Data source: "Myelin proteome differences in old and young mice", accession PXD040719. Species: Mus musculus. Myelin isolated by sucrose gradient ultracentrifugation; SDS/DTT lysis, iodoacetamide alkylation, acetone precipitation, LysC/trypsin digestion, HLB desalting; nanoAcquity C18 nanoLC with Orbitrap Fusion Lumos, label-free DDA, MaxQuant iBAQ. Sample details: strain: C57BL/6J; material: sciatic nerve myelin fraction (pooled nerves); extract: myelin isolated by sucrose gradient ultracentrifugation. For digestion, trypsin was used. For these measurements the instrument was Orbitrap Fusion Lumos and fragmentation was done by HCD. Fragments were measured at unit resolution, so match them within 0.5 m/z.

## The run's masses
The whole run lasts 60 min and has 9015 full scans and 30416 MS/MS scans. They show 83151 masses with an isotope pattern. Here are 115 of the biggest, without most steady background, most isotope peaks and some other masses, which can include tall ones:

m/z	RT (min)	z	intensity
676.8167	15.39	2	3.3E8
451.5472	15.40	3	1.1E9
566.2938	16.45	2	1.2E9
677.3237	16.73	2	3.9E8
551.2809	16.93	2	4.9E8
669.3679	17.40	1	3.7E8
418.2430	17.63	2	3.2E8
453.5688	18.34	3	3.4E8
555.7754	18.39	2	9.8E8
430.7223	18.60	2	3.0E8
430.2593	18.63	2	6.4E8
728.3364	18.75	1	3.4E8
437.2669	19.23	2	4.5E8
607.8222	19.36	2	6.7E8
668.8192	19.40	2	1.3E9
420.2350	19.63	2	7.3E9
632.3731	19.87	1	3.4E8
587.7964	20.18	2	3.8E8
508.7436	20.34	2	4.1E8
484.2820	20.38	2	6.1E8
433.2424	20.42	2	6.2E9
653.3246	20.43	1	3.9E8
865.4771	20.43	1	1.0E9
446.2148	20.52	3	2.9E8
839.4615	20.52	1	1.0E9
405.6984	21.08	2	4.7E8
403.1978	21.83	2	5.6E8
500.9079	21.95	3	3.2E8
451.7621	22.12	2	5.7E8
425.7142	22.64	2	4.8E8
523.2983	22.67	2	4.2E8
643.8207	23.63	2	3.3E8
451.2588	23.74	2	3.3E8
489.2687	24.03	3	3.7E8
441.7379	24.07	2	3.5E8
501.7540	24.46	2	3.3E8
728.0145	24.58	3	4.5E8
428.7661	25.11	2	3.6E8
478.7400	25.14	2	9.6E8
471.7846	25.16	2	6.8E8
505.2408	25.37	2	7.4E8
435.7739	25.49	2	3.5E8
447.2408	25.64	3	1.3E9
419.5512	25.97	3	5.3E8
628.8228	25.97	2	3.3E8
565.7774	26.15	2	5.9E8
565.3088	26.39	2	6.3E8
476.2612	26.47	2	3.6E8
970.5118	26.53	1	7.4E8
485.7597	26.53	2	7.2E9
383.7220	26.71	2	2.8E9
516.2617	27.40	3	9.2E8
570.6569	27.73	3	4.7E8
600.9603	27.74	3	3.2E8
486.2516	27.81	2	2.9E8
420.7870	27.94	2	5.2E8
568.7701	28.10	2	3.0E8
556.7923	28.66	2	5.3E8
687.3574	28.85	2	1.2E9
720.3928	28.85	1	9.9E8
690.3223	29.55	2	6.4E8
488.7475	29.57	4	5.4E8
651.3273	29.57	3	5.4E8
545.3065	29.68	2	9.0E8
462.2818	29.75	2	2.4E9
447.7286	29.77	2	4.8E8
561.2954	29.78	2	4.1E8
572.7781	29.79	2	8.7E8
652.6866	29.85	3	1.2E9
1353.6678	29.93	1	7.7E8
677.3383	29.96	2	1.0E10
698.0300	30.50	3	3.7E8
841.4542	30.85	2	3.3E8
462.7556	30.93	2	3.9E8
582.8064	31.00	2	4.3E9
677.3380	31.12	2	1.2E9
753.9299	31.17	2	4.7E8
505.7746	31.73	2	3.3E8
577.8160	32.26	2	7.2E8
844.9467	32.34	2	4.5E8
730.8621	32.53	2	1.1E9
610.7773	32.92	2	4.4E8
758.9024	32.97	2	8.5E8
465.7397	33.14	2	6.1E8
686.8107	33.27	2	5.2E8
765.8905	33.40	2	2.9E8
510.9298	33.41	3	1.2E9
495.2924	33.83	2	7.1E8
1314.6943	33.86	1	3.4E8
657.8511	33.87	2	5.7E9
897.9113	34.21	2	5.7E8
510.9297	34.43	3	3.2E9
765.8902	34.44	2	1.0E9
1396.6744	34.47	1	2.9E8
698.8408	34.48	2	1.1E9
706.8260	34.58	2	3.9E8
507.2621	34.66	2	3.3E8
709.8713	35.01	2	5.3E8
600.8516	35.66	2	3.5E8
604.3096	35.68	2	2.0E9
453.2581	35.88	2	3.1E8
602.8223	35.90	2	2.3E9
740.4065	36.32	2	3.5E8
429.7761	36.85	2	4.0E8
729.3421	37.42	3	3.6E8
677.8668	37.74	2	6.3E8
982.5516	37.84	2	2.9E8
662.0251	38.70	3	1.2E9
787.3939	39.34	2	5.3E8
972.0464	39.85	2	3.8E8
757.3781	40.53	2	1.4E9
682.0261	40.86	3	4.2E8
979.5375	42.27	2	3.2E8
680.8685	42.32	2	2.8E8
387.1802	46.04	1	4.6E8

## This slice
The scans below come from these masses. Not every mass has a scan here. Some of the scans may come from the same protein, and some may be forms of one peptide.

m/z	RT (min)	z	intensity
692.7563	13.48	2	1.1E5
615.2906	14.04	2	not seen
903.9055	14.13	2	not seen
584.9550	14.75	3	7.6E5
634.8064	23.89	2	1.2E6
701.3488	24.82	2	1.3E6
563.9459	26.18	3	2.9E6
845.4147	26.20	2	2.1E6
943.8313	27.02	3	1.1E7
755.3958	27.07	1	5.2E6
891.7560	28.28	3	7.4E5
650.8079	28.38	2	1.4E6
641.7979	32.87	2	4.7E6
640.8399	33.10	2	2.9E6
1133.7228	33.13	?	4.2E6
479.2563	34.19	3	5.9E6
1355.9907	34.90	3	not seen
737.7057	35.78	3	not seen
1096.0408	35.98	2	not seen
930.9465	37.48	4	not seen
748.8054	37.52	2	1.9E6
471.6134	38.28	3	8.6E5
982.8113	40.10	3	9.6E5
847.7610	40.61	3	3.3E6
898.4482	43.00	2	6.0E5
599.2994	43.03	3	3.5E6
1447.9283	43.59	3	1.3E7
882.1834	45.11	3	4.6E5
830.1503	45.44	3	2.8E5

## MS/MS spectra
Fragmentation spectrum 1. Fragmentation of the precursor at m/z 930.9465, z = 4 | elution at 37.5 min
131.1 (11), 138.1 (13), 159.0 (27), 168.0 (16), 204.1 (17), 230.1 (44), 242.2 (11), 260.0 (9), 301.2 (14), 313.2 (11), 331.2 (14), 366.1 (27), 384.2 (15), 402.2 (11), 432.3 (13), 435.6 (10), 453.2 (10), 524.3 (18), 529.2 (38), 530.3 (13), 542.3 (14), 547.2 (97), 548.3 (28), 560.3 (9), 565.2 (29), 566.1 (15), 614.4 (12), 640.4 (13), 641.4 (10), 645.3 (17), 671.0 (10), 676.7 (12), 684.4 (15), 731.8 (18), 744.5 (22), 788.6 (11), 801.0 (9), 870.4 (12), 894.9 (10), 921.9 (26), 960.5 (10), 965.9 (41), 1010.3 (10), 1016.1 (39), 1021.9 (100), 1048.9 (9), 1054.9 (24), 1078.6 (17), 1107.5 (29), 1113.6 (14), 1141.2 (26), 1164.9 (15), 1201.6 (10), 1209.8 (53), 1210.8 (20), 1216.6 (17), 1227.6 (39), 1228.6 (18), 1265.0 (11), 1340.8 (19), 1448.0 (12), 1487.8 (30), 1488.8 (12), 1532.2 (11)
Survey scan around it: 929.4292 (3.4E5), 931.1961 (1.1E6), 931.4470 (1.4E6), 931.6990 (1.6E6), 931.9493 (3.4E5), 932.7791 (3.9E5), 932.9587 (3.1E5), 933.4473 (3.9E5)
Hits:
* SAAATSAVPAPNHQPEVFCNQIFINNEWHDAVSR, probability 99%
Source protein: Aldehyde dehydrogenase, mitochondrial (Aldh2, P47738)
Interpreted peaks: 131.1: a2; 230.1: b3; 301.2: b4; 384.2: b5-H2O; 402.2: b5; 432.3: y4; 529.2: y5-H2O; 530.3: y5-H2O 13C; 542.3: b7-H2O; 547.2: y5; 548.3: y5 13C; 560.3: b7; 614.4: y10^2; 671.0: y11^2; 684.4: y6; 744.5: y12^2; 801.0: y13^2 or y20-H2O^3; 870.4: y7; 921.9: y15^2; 965.9: y24^3; 1021.9: y26^3; 1054.9: y27^3; 1107.5: y29^3; 1113.6: y9; 1141.2: y30^3; 1164.9: y31^3; 1209.8: y20^2; 1227.6: y10; 1228.6: y10 13C; 1340.8: y11; 1448.0: y24^2; 1487.8: y12; 1488.8: y12 13C; 1532.2: y26^2

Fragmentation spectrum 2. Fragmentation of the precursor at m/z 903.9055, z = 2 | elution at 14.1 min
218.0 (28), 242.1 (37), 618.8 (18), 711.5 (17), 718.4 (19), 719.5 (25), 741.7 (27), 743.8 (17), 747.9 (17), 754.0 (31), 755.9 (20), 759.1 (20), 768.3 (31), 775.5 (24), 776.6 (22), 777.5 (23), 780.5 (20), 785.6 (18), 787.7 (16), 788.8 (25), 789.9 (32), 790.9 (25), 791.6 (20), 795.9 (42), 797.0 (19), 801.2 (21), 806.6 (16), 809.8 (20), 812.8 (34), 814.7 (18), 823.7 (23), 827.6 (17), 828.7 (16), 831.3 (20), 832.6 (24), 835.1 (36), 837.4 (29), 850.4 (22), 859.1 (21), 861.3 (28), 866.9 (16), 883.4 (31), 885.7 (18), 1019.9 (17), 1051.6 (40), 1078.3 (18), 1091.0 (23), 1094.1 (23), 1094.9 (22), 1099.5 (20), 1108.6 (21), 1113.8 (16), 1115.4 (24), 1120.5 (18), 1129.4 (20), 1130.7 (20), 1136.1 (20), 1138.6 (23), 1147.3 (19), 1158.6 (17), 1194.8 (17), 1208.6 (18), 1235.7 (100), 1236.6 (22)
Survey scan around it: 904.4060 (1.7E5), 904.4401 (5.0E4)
Hits:
* LQSQDPSPAN(deam)GSSSESSK, probability 55%
Source protein: Proton-coupled amino acid transporter 2 (Slc36a2, Q8BHK3), if the peptide is right
Interpreted peaks: 242.1: b2; 711.5: y7; 768.3: y8; 883.4: y9; 1051.6: y11; 1138.6: y12; 1235.7: y13; 1236.6: y13 13C

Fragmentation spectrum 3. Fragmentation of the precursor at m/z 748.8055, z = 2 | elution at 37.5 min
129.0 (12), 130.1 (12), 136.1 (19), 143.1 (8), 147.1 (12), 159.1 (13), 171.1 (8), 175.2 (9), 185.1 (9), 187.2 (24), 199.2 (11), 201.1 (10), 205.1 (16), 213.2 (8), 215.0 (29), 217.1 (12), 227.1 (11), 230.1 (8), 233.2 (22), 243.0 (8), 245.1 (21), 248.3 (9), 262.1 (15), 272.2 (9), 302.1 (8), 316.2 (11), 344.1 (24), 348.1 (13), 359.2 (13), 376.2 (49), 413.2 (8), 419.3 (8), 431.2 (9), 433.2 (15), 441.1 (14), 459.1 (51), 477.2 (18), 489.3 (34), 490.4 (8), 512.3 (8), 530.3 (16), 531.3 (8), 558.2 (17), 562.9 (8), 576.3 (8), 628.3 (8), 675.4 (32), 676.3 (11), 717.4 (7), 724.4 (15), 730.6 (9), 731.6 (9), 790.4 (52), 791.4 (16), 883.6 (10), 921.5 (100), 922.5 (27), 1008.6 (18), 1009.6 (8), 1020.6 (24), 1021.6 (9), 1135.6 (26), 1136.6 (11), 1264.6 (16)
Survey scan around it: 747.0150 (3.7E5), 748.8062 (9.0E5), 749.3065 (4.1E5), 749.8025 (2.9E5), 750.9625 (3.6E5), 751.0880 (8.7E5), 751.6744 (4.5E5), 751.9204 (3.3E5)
Hits:
* ECEDVMDWINDK, probability 99%
Source protein: Spectrin alpha chain, non-erythrocytic 1 (Sptan1, P16546)
Interpreted peaks: 147.1: y1; 159.1: W immonium; 205.1: a2; 215.0: b2-H2O; 233.2: b2; 262.1: y2; 344.1: b3-H2O; 359.2: y3-NH3; 376.2: y3; 459.1: b4-H2O; 477.2: b4; 489.3: y4; 490.4: y4 13C; 558.2: b5-H2O; 576.3: b5; 675.4: y5; 676.3: y5 13C; 790.4: y6; 791.4: y6 13C; 921.5: y7; 922.5: y7 13C; 1020.6: y8; 1021.6: y8 13C; 1135.6: y9; 1136.6: y9 13C; 1264.6: y10

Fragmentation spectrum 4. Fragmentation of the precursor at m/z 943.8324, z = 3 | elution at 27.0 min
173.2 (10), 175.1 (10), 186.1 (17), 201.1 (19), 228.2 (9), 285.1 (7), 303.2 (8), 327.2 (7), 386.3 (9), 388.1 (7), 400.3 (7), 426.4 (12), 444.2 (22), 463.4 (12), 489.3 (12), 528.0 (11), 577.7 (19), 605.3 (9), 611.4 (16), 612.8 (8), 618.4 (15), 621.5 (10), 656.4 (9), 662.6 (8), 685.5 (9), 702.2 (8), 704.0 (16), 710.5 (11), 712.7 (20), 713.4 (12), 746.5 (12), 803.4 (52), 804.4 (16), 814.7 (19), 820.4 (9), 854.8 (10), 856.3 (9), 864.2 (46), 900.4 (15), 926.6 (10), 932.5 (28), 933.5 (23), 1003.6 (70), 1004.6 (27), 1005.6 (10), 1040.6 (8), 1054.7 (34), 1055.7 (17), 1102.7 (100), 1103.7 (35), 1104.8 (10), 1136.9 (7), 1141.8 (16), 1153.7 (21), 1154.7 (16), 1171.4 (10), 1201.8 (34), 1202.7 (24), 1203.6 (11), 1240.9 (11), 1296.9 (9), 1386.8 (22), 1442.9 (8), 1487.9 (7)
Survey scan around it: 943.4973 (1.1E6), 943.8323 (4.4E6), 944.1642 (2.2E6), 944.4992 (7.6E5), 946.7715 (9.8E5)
Hits: unidentified

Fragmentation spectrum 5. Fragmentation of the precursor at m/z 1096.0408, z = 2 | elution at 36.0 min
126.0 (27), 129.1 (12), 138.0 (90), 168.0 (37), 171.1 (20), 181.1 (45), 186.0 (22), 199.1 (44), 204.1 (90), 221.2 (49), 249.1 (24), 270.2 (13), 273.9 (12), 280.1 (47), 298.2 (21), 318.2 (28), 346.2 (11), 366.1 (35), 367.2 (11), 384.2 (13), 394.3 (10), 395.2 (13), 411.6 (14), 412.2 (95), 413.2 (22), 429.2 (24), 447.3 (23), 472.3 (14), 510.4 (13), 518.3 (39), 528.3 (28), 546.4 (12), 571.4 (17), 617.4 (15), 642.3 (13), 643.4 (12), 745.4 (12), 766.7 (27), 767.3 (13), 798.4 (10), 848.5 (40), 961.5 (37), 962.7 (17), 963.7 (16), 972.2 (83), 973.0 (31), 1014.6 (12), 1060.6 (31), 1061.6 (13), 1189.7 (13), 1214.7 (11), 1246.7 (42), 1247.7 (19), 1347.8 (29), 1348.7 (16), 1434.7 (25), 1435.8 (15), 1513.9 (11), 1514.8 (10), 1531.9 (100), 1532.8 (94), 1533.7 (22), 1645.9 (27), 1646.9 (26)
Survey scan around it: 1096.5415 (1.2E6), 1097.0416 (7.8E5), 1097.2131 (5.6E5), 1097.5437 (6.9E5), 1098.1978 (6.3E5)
Hits:
* TFPTVNPSTGEVICQVAEGNK, probability 99%
Source protein: Aldehyde dehydrogenase, mitochondrial (Aldh2, P47738)
Interpreted peaks: 129.1: y1-H2O; 221.2: a2; 249.1: b2; 318.2: y3; 346.2: b3; 429.2: b4-H2O or y4-H2O; 447.3: y4 or b4; 518.3: y5; 528.3: b5-H2O; 546.4: b5; 617.4: y6; 642.3: b6-H2O; 745.4: y7; 766.7: y15^2; 848.5: y8; 961.5: y9; 962.7: y9 13C; 972.2: y19^2; 1060.6: y10; 1061.6: y10 13C; 1189.7: y11; 1246.7: y12; 1247.7: y12 13C; 1347.8: y13; 1348.7: y13 13C; 1434.7: y14; 1435.8: y14 13C; 1531.9: y15; 1532.8: y15 13C; 1645.9: y16; 1646.9: y16 13C

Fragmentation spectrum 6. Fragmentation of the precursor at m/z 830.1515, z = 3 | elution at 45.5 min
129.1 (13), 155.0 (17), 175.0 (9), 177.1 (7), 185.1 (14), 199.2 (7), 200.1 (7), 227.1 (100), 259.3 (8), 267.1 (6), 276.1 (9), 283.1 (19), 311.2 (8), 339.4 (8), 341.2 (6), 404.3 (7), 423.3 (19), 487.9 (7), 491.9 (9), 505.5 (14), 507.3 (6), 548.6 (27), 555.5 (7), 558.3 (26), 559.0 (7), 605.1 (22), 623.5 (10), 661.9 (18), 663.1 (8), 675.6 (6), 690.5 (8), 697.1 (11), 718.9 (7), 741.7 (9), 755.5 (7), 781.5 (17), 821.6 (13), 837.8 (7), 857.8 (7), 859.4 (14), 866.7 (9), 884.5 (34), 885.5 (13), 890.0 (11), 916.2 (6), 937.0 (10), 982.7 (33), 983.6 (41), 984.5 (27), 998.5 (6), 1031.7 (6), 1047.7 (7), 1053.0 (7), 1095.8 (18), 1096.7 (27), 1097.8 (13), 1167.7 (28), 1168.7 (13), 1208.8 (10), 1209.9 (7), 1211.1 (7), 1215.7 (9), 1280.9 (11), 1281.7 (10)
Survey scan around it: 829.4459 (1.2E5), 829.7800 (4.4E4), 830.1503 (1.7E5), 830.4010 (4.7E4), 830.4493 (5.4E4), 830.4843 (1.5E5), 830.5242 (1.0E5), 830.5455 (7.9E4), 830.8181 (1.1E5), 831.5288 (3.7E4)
Hits:
* IGPVGAVVAFAILIAIVCYITQTR, probability 99%
Source protein: Myelin-associated glycoprotein (Mag, P20917)
Interpreted peaks: 259.3: y2-NH3; 276.1: y2; 339.4: a4; 404.3: y3; 505.5: y4; 548.6: b12^2; 605.1: b13^2; 661.9: b14^2; 675.6: b8-H2O; 697.1: b15^2; 781.5: y6; 884.5: y7; 885.5: y7 13C; 982.7: b11; 983.6: y8; 984.5: y8 13C; 1095.8: b12; 1096.7: y9; 1097.8: y9 13C; 1167.7: y10; 1168.7: y10 13C; 1208.8: b13; 1209.9: b13 13C; 1280.9: y11; 1281.7: y11 13C

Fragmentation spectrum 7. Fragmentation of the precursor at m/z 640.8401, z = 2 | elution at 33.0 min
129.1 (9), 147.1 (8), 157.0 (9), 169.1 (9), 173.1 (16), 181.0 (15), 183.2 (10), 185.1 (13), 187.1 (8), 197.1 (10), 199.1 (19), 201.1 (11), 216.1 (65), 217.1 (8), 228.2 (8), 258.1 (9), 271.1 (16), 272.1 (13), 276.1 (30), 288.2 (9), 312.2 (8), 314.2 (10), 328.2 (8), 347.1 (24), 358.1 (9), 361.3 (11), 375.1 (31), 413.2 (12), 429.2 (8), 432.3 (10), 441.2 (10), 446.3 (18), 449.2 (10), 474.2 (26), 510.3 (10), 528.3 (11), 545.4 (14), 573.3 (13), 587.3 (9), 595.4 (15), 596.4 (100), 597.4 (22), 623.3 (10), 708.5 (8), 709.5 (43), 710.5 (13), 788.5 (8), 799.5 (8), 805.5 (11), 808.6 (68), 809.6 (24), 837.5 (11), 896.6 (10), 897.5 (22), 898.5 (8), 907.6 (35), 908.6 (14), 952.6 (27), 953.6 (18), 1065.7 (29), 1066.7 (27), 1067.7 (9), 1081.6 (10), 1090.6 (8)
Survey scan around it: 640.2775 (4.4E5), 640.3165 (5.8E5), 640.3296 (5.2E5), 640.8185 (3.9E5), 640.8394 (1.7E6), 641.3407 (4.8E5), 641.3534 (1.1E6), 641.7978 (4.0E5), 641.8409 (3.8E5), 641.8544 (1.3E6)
Hits:
* SQIDELYATIK, probability 99%
Source protein: Long-chain-fatty-acid--CoA ligase 1 (Acsl1, P41216)
Interpreted peaks: 129.1: y1-H2O; 147.1: y1; 199.1: b2-NH3; 216.1: b2; 312.2: b3-NH3; 361.3: y3; 432.3: y4; 573.3: b5; 595.4: y5; 708.5: y6; 837.5: y7; 952.6: y8; 953.6: y8 13C; 1065.7: y9

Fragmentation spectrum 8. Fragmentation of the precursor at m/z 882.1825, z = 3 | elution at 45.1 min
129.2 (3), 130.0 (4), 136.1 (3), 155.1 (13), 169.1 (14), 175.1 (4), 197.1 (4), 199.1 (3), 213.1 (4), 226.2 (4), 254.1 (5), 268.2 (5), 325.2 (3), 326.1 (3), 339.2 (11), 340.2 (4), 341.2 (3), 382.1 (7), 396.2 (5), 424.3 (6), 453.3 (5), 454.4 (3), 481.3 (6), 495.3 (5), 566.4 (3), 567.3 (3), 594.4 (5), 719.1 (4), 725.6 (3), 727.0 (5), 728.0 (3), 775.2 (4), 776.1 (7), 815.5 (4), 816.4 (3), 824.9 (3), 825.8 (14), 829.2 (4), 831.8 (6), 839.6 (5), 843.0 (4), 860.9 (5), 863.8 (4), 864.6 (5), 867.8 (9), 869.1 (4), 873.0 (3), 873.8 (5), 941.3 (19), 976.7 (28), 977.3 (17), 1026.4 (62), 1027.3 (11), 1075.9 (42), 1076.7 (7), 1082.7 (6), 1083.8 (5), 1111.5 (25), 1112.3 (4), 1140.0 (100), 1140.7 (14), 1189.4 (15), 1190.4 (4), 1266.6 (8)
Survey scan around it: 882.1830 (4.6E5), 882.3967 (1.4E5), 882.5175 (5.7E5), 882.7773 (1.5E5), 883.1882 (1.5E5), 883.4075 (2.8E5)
Hits:
* IGPVGAVVAFAILIAIVCYITQTRR, probability 99%
Source protein: Myelin-associated glycoprotein (Mag, P20917)
Interpreted peaks: 136.1: Y immonium; 175.1: y1; 268.2: b3; 339.2: a4; 424.3: b5; 495.3: b6; 594.4: b7; 719.1: y12^2; 825.8: y23^3; 867.8: y15^2; 941.3: y16^2; 976.7: y17^2; 1026.4: y18^2; 1075.9: y19^2; 1111.5: y20^2; 1140.0: y21^2; 1189.4: y22^2; 1266.6: y24^2

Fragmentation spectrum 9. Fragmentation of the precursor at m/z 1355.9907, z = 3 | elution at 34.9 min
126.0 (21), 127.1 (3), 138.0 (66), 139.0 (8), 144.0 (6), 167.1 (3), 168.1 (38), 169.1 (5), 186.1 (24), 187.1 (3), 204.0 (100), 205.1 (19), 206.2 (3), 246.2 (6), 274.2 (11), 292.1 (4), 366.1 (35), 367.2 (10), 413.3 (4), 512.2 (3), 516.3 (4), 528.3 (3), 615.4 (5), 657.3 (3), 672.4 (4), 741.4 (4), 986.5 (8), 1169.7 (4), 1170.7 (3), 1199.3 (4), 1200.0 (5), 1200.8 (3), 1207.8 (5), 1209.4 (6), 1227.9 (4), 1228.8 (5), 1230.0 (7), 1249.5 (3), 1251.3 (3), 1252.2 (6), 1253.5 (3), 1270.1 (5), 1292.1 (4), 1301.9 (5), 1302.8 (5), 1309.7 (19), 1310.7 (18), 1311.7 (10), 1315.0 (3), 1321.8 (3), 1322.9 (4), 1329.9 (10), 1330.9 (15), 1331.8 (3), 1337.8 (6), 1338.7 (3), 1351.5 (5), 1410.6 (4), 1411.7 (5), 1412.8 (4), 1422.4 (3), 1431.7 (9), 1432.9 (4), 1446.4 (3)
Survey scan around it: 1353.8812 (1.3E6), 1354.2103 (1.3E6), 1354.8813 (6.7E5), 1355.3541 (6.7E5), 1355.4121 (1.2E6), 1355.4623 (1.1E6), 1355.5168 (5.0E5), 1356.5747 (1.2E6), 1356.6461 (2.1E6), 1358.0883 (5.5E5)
Hits: no confident match

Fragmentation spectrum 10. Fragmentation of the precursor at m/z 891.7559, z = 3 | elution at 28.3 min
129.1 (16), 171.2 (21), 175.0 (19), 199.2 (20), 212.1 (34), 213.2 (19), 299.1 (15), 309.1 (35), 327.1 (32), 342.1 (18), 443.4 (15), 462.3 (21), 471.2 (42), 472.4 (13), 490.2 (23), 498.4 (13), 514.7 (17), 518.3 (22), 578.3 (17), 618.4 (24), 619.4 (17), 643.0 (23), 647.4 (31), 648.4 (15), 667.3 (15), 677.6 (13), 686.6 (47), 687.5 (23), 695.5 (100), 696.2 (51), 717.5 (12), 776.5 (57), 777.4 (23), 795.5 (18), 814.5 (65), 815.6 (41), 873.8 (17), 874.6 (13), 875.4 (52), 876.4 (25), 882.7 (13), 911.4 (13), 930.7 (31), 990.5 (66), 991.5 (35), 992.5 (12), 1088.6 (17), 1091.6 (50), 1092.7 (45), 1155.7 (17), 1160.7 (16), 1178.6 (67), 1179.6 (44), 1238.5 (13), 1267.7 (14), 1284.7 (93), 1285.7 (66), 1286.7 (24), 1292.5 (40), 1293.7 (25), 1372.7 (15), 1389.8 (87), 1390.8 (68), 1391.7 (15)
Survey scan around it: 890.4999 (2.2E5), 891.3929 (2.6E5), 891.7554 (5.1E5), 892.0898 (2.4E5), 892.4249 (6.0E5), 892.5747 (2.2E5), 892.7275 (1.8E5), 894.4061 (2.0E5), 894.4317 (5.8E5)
Hits:
* PTQYKPVPDEEPNSTDVEETLER, probability 99%
Source protein: Tropomodulin-1 (Tmod1, P49813)
Interpreted peaks: 171.2: a2; 199.2: b2; 299.1: a3; 309.1: b3-H2O; 327.1: b3; 462.3: a4; 490.2: b4; 518.3: y4; 578.3: b10^2; 618.4: b5; 643.0: b11^2; 647.4: y5; 648.4: y5 13C; 695.5: y12^2; 776.5: y6; 777.4: y6 13C; 814.5: b7; 815.6: b7 13C; 875.4: y7; 876.4: y7 13C; 911.4: b8; 930.7: y16^2; 990.5: y8; 991.5: y8 13C; 1091.6: y9; 1155.7: b10; 1178.6: y10; 1179.6: y10 13C; 1238.5: y21^2; 1284.7: b11; 1285.7: b11 13C; 1292.5: y11; 1293.7: y11 13C; 1389.8: y12; 1390.8: y12 13C

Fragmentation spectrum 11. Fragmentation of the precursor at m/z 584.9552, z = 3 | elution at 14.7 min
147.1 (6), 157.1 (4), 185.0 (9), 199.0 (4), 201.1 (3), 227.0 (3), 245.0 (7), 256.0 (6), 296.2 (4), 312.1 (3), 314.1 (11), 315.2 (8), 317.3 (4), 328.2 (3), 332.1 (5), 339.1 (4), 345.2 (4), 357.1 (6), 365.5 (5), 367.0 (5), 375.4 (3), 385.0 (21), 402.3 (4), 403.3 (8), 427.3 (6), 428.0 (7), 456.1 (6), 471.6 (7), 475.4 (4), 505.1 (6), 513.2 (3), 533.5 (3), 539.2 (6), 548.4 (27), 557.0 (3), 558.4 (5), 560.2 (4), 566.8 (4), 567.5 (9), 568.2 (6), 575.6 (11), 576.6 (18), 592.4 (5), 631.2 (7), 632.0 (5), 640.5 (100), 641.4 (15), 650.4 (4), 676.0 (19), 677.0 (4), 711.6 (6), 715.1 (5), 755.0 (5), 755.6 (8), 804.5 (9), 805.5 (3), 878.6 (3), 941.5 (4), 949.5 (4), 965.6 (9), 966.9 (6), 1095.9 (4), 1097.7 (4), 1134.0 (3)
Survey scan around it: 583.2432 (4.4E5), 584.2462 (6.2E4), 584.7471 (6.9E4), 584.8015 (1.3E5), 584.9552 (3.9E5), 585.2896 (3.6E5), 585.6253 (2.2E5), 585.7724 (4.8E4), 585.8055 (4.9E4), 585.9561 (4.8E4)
Hits:
* EN(deam)SAAPSPGRPQSASPAK, probability 98%
Source protein: Paralemmin-1 (Palm, Q9Z0P4)
Interpreted peaks: 147.1: y1; 245.0: b2; 314.1: b3-H2O; 332.1: b3; 402.3: y4; 403.3: b4; 533.5: b11^2; 548.4: y11^2; 640.5: y13^2; 676.0: y14^2; 755.0: y16^2; 941.5: y9

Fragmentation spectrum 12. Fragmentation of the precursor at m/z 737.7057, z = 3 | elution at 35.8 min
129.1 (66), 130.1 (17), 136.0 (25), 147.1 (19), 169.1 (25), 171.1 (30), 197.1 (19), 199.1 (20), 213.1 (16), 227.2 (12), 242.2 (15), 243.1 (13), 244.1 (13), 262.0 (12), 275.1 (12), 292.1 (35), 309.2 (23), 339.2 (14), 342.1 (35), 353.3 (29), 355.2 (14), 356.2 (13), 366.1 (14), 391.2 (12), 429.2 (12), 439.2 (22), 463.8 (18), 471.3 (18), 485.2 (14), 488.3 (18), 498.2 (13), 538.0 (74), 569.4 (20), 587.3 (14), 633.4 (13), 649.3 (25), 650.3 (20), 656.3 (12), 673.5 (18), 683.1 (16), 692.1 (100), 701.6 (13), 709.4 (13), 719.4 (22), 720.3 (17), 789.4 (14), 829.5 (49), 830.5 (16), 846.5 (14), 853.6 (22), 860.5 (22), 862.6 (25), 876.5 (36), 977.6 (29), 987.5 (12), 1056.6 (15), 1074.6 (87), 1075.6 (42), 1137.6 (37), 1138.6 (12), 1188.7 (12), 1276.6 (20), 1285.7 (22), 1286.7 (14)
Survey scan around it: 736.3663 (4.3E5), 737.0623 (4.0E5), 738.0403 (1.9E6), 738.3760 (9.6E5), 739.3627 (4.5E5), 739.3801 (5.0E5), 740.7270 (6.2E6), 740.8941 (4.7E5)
Hits:
* YKPVPDEPPNPTNIEEMLK, probability 99%
Source protein: Tropomodulin-4 (Tmod4, Q9JLH8)
Interpreted peaks: 129.1: y1-H2O; 136.0: Y immonium; 147.1: y1; 292.1: b2; 391.2: y3; 463.8: b8^2; 471.3: b4-NH3; 488.3: b4; 538.0: y9^2; 569.4: b10^2; 649.3: y5; 692.1: y12^2; 829.5: b7; 830.5: b7 13C; 846.5: b15^2; 853.6: y15-H2O^2; 862.6: y15^2; 876.5: y7; 977.6: y8; 1074.6: y9; 1075.6: y9 13C; 1137.6: b10; 1138.6: b10 13C; 1188.7: y10; 1285.7: y11; 1286.7: y11 13C

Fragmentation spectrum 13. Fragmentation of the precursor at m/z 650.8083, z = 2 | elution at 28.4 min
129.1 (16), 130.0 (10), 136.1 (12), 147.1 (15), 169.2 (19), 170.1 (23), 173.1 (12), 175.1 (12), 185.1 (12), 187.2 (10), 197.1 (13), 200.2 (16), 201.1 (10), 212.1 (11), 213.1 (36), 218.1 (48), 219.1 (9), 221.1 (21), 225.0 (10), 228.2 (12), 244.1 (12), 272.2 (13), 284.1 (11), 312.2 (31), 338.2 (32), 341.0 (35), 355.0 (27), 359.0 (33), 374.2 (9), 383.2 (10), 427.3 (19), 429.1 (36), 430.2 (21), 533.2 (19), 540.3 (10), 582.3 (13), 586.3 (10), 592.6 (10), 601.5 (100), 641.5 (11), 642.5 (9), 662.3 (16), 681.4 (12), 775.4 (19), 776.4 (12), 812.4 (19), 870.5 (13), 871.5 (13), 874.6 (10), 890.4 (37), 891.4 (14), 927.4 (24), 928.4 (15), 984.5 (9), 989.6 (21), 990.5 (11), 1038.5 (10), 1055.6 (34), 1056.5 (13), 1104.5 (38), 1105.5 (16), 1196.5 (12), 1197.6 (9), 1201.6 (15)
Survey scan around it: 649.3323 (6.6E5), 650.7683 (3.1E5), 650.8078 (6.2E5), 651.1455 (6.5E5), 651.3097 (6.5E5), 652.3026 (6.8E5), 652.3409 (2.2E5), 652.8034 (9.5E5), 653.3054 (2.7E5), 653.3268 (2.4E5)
Hits:
* VPDVDLECPDAK, probability 99%
Source protein: AHNAK nucleoprotein (Ahnak, E9Q616)
Interpreted peaks: 129.1: y1-H2O; 147.1: y1; 169.2: a2; 197.1: b2; 200.2: y2-H2O; 218.1: y2; 284.1: a3; 312.2: b3; 383.2: a4; 430.2: y4; 533.2: y5; 601.5: y11^2; 662.3: y6; 775.4: y7; 776.4: y7 13C; 890.4: y8; 891.4: y8 13C; 989.6: y9; 990.5: y9 13C; 1104.5: y10; 1105.5: y10 13C; 1201.6: y11

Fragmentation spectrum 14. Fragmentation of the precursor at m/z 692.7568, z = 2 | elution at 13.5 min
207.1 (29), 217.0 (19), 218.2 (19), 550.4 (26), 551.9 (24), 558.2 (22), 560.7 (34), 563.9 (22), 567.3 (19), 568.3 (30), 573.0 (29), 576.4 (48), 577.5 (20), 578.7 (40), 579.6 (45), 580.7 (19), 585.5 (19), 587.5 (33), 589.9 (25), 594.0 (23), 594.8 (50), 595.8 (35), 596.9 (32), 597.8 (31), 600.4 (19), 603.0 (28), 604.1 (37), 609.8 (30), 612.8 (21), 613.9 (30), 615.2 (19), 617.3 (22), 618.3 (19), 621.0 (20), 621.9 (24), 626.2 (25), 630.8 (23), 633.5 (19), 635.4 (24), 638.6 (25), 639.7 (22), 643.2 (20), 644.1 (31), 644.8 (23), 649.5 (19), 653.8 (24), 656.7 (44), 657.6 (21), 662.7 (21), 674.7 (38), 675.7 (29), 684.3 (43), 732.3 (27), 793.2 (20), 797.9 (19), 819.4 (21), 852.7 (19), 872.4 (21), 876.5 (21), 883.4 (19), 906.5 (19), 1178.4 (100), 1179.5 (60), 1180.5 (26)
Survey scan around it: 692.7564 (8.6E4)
Hits:
* KEESEESEDDMG, probability 30%
Source protein: Large ribosomal subunit protein P1 (Rplp1, P47955), if the peptide is right
Interpreted peaks: 207.1: y2; 732.3: b6; 819.4: b7; 1178.4: b10; 1179.5: b10 13C

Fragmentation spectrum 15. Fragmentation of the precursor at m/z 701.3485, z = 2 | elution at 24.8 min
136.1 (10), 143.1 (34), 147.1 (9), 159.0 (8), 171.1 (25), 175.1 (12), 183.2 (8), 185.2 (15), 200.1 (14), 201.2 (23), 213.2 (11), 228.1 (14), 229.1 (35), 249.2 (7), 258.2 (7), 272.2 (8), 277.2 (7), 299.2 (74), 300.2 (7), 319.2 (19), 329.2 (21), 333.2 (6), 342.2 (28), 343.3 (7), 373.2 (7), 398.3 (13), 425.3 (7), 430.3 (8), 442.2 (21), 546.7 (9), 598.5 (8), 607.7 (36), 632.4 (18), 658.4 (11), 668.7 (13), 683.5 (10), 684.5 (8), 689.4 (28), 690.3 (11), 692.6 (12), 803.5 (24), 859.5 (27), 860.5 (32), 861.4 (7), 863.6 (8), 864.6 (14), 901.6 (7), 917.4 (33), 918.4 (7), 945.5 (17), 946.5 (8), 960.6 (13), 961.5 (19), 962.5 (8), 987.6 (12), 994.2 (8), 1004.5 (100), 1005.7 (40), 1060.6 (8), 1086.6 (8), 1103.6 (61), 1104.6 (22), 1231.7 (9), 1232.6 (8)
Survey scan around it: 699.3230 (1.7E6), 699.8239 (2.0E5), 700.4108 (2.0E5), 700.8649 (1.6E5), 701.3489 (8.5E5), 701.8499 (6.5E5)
Hits:
* GIQVSNNGPCLGSR, probability 99%
Source protein: Long-chain-fatty-acid--CoA ligase 1 (Acsl1, P41216)
Interpreted peaks: 143.1: a2; 171.1: b2; 175.1: y1; 299.2: b3; 319.2: y3; 398.3: b4; 632.4: y6; 689.4: y7; 690.3: y7 13C; 692.6: parent-H2O^2; 803.5: y8; 917.4: y9; 918.4: y9 13C; 1004.5: y10; 1005.7: y10 13C; 1086.6: y11-NH3; 1103.6: y11; 1104.6: y11 13C; 1231.7: y12; 1232.6: y12 13C

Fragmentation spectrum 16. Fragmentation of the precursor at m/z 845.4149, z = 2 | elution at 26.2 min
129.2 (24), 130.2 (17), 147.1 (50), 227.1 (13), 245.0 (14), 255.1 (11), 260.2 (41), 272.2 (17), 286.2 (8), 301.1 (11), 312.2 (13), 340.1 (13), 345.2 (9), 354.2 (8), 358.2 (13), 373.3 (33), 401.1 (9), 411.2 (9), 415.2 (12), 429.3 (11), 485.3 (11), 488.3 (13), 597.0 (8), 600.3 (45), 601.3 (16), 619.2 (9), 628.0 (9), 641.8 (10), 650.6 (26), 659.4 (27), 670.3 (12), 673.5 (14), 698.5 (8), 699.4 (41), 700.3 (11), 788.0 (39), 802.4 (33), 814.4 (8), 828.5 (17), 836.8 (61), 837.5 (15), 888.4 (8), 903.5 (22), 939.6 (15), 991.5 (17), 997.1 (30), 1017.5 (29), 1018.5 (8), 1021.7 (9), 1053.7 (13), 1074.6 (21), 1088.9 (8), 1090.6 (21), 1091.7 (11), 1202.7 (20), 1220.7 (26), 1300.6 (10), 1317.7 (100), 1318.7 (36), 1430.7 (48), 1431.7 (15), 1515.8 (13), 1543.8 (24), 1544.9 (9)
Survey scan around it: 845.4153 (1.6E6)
Hits:
* DRVNDVCTNGQDLIK, probability 99%
Source protein: Spectrin alpha chain, non-erythrocytic 1 (Sptan1, P16546)
Interpreted peaks: 129.2: y1-H2O; 147.1: y1; 260.2: y2; 272.2: b2; 354.2: b3-NH3; 373.3: y3; 485.3: b4; 488.3: y4; 600.3: b5; 601.3: b5 13C; 659.4: b12^2; 673.5: y6; 699.4: b6; 700.3: b6 13C; 788.0: y14^2; 802.4: b7; 836.8: parent-H2O^2; 888.4: y8; 903.5: b8; 991.5: y9; 1017.5: b9; 1018.5: b9 13C; 1074.6: b10; 1090.6: y10; 1091.7: y10 13C; 1202.7: b11; 1300.6: b12-NH3; 1317.7: b12; 1318.7: b12 13C; 1430.7: b13; 1431.7: b13 13C; 1515.8: a14; 1543.8: b14; 1544.9: b14 13C

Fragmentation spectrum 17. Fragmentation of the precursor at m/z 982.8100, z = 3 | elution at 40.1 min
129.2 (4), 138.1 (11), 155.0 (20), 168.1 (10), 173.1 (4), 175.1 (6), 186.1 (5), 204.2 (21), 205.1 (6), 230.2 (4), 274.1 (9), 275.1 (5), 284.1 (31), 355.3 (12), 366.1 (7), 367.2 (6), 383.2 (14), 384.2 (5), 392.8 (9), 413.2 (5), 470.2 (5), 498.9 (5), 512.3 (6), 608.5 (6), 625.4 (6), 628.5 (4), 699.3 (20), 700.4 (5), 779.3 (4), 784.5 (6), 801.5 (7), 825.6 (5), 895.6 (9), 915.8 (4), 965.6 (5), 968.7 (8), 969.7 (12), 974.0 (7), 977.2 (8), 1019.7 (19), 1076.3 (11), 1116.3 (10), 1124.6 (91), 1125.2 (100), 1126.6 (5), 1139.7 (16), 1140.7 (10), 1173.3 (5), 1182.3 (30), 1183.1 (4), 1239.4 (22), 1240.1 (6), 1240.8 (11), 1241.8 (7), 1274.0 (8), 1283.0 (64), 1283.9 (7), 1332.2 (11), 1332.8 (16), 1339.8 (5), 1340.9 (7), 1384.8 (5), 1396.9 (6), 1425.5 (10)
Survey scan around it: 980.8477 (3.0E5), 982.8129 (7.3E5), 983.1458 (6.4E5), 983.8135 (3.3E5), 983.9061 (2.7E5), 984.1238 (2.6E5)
Hits:
* PGEVSNDPITFNTNLMGYPDRPGWLR, probability 99%
Source protein: Epsilon-sarcoglycan (Sgce, O70258)
Interpreted peaks: 155.0: b2; 175.1: y1; 284.1: b3; 355.3: a4; 383.2: b4; 384.2: b4 13C; 392.8: y6^2; 470.2: b5; 498.9: y8^2; 628.5: y5; 699.3: b7; 700.4: b7 13C; 784.5: y6; 895.6: y15^2; 977.2: parent-H2O^3; 1019.7: y17^2; 1076.3: y18^2; 1124.6: y19^2; 1139.7: b11-H2O; 1140.7: b11-H2O 13C; 1173.3: y20-H2O^2; 1182.3: y20^2; 1239.4: y21^2; 1274.0: y22-H2O^2 or y22-NH3^2; 1283.0: y22^2; 1332.2: y23^2; 1396.9: y24^2; 1425.5: y25^2

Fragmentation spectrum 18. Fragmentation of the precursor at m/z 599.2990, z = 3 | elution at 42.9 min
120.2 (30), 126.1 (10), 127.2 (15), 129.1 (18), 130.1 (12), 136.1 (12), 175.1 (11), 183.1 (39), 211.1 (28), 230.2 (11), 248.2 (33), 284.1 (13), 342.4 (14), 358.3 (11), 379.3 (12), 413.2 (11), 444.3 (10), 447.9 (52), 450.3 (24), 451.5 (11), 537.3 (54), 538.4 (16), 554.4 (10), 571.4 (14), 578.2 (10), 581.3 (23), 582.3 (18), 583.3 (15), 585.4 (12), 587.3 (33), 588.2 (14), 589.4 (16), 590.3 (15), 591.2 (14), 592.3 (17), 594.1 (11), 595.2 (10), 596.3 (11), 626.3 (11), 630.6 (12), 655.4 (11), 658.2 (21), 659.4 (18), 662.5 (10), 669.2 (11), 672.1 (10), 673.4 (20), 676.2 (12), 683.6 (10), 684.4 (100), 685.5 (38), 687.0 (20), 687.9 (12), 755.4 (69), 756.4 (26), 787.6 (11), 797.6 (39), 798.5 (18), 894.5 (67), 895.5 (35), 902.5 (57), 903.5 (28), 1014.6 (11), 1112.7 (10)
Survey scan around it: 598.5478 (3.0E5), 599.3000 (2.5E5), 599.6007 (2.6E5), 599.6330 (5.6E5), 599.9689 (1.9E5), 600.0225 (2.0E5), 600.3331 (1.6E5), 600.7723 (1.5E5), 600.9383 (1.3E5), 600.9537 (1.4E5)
Hits:
* KPDDMPAFPLFSAFGR, probability 99%
Source protein: Choline transporter-like protein 2 (Slc44a2, Q8BY89)
Interpreted peaks: 120.2: F immonium; 175.1: y1; 379.3: y3; 447.9: y8^2; 450.3: y4; 537.3: y5; 538.4: y5 13C; 587.3: b5; 588.2: b5 13C; 630.6: b11^2; 684.4: y6; 685.5: y6 13C; 755.4: b7; 756.4: b7 13C; 797.6: y7; 798.5: y7 13C; 894.5: y8; 895.5: y8 13C; 902.5: b8; 903.5: b8 13C; 1112.7: y10 or b10

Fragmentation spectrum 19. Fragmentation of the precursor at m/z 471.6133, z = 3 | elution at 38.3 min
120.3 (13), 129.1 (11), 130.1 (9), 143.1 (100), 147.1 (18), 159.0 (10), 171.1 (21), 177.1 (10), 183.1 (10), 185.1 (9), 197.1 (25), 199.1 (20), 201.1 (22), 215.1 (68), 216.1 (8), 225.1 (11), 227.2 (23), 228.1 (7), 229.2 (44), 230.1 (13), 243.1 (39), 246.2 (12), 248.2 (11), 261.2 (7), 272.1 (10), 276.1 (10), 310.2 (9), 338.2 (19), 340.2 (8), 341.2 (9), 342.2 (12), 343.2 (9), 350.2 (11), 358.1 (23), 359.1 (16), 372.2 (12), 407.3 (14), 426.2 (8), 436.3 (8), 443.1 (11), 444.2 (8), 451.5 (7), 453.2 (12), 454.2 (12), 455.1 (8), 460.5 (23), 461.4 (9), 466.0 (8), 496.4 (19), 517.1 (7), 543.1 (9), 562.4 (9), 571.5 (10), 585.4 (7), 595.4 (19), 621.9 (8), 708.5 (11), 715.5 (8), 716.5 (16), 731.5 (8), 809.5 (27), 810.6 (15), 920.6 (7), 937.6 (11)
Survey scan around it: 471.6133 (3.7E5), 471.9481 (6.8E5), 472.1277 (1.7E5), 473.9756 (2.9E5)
Hits:
* GITGFQTLVHLVK, probability 99%
Source protein: Proton-coupled amino acid transporter 2 (Slc36a2, Q8BHK3)
Interpreted peaks: 143.1: a2; 147.1: y1; 171.1: b2; 229.2: y2-NH3; 246.2: y2; 272.1: b3; 341.2: y3-H2O; 496.4: y4; 543.1: y9^2; 571.5: y10^2; 595.4: y5; 621.9: y11^2; 708.5: y6; 809.5: y7; 810.6: y7 13C; 920.6: y8-NH3; 937.6: y8

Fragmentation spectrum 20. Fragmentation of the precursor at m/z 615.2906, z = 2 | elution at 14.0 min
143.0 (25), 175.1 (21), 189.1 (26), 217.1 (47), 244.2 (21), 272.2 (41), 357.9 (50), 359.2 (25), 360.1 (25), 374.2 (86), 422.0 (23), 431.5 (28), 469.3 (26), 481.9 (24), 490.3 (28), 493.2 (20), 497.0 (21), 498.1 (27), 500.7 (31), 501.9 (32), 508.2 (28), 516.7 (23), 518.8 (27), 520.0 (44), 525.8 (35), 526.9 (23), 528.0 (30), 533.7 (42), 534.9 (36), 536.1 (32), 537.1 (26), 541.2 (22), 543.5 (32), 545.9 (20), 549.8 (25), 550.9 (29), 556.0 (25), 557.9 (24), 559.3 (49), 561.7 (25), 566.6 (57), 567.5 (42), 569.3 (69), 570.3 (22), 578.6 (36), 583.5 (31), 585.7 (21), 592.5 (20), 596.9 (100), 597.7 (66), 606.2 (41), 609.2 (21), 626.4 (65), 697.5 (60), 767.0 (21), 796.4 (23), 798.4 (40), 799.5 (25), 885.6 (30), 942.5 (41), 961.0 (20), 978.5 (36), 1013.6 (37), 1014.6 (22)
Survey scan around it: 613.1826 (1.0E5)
Hits:
* SEAGSTAGPAEPR, probability 99%
Source protein: Paralemmin-1 (Palm, Q9Z0P4)
Interpreted peaks: 175.1: y1; 189.1: a2; 217.1: b2; 272.2: y2; 569.3: y5; 570.3: y5 13C; 606.2: parent-H2O^2; 626.4: y6; 697.5: y7; 798.4: y8; 799.5: y8 13C; 885.6: y9; 942.5: y10; 1013.6: y11; 1014.6: y11 13C

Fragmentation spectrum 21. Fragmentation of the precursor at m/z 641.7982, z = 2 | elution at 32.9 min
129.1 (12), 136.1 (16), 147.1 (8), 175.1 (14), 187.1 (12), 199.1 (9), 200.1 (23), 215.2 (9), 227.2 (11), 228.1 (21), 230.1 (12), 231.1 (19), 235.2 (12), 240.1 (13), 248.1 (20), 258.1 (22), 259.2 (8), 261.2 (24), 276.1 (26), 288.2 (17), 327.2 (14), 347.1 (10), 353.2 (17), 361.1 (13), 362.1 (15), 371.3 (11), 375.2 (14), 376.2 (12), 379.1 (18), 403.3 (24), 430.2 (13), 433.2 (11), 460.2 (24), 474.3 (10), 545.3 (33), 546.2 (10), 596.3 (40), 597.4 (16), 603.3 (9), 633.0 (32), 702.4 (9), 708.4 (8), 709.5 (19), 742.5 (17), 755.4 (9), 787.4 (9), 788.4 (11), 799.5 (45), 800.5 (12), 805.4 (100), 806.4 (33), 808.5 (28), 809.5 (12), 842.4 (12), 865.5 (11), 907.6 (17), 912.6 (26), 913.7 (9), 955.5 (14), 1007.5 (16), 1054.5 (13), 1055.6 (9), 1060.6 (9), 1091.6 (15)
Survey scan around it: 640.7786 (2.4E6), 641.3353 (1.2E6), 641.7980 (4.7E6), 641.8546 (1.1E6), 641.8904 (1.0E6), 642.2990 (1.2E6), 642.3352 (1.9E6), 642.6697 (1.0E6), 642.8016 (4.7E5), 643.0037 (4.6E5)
Hits:
* QFCVPGFQN(deam)NK, probability 45%
* QFCVPGFQ(deam)NNK, probability 45%
* QFCVPGFQNN(deam)K, probability 5%
Source protein: Choline transporter-like protein 2 (Slc44a2, Q8BY89)
Interpreted peaks for the first candidate: 147.1: y1; 248.1: a2; 258.1: b2-H2O; 261.2: y2; 276.1: b2; 361.1: b3-H2O; 362.1: b3-NH3; 376.2: y3; 379.1: b3; 403.3: y7^2; 460.2: b4-H2O; 633.0: parent-H2O^2; 708.4: y6; 788.4: y7-NH3; 805.4: y7; 806.4: y7 13C; 907.6: b8; 1007.5: y9

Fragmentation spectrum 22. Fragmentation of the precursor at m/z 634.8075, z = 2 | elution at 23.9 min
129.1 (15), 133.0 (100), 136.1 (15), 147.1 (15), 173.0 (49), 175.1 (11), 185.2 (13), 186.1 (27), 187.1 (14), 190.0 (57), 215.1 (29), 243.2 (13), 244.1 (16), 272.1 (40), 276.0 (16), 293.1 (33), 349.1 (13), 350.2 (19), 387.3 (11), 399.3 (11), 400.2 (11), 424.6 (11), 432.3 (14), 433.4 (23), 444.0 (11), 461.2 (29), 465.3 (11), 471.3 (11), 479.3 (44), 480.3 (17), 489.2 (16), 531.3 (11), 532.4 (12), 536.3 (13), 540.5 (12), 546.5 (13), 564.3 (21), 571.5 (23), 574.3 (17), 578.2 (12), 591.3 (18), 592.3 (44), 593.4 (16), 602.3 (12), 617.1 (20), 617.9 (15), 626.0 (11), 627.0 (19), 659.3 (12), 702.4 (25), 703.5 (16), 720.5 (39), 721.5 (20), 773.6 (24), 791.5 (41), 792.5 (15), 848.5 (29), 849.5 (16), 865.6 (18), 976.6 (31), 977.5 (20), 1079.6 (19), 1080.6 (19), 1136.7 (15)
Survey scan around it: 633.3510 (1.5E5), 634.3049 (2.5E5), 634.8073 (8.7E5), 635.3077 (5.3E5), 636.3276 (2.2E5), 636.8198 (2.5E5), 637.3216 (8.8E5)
Hits:
* EIVHIQAGQCGN, probability 50%
* EIVHLQAGQCGN, probability 50%
Source protein: Tubulin beta-3 chain (Tubb3, Q9ERD7) (or a close relative)
Interpreted peaks for the first candidate: 133.0: y1; 190.0: y2; 215.1: a2; 243.2: b2; 276.0: y3-NH3; 293.1: y3; 461.2: y5-NH3 or b4-H2O; 479.3: b4; 480.3: b4 13C; 574.3: b5-H2O; 592.3: b5; 593.4: b5 13C; 626.0: parent-H2O^2; 702.4: b6-H2O; 720.5: b6; 721.5: b6 13C; 791.5: b7; 792.5: b7 13C; 848.5: b8; 849.5: b8 13C; 976.6: b9; 977.5: b9 13C; 1079.6: b10; 1136.7: b11

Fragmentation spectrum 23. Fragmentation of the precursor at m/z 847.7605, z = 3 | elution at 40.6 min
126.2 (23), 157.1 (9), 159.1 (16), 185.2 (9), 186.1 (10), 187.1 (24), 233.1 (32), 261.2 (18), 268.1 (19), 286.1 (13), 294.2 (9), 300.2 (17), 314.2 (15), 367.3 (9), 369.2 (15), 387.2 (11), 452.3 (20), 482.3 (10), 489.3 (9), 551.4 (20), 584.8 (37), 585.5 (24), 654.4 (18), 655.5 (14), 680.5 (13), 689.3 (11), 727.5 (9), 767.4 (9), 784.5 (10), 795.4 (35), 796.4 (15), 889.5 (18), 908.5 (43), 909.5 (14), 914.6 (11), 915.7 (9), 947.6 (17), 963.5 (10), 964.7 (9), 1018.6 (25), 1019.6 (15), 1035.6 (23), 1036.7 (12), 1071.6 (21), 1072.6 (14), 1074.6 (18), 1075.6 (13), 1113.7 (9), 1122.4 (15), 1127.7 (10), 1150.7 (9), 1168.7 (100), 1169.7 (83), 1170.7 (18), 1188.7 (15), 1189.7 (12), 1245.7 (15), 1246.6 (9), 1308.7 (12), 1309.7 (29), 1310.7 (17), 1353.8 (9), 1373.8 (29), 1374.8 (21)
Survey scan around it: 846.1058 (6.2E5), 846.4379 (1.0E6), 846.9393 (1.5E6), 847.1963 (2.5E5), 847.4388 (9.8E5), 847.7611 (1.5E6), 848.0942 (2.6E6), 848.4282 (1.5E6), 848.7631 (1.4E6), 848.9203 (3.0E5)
Hits: no peptide assigned

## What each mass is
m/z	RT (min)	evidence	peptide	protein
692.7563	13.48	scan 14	KEESEESEDDMG (only a guess)	Rplp1, if the peptide is right
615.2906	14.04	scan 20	SEAGSTAGPAEPR	Palm
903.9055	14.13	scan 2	LQSQDPSPAN(deam)GSSSESSK (uncertain)	Slc36a2, if the peptide is right
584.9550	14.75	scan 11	EN(deam)SAAPSPGRPQSASPAK	Palm
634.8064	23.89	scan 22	EIVHIQAGQCGN (I or L uncertain)	Tubb3 (or a close relative)
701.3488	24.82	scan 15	GIQVSNNGPCLGSR	Acsl1
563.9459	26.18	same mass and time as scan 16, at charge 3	DRVNDVCTNGQDLIK	Sptan1
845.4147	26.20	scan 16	DRVNDVCTNGQDLIK	Sptan1
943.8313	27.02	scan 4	unlabelled	-
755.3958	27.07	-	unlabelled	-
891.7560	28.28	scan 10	PTQYKPVPDEEPNSTDVEETLER	Tmod1
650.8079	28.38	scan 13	VPDVDLECPDAK	Ahnak
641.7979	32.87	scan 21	QFCVPGFQN(deam)NK (site uncertain)	Slc44a2
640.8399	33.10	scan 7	SQIDELYATIK	Acsl1
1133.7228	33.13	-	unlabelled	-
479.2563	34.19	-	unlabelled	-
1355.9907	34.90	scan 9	unlabelled	-
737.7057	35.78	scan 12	YKPVPDEPPNPTNIEEMLK	Tmod4
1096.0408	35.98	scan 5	TFPTVNPSTGEVICQVAEGNK	Aldh2
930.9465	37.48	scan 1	SAAATSAVPAPNHQPEVFCNQIFINNEWHDAVSR	Aldh2
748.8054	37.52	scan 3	ECEDVMDWINDK	Sptan1
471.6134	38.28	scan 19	GITGFQTLVHLVK	Slc36a2
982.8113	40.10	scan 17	PGEVSNDPITFNTNLMGYPDRPGWLR	Sgce
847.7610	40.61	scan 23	unlabelled	-
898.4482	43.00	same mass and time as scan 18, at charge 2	KPDDMPAFPLFSAFGR	Slc44a2
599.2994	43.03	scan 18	KPDDMPAFPLFSAFGR	Slc44a2
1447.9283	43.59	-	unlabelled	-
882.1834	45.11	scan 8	IGPVGAVVAFAILIAIVCYITQTRR	Mag
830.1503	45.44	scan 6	IGPVGAVVAFAILIAIVCYITQTR	Mag

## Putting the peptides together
- Scans 1 and 5: 2 peptides of Aldehyde dehydrogenase, mitochondrial (Aldh2, P47738). These scans cover residues 20-53 and 55-75 of its 519 residues.
- Scans 3 and 16: 2 peptides of Spectrin alpha chain, non-erythrocytic 1 (Sptan1, P16546). These scans cover residues 157-168 and 1924-1938 of its 2472 residues.
- Scans 6 and 8: 2 peptides of Myelin-associated glycoprotein (Mag, P20917). These scans cover residues 514-538 of its 627 residues.
- Scans 7 and 15: 2 peptides of Long-chain-fatty-acid--CoA ligase 1 (Acsl1, P41216). These scans cover residues 100-113 and 688-698 of its 699 residues.
- Scans 11 and 20: 2 peptides of Paralemmin-1 (Palm, Q9Z0P4). These scans cover residues 110-127 and 244-256 of its 383 residues.
- Scans 18 and 21: 2 peptides of Choline transporter-like protein 2 (Slc44a2, Q8BY89). These scans cover residues 137-147 and 481-496 of its 706 residues.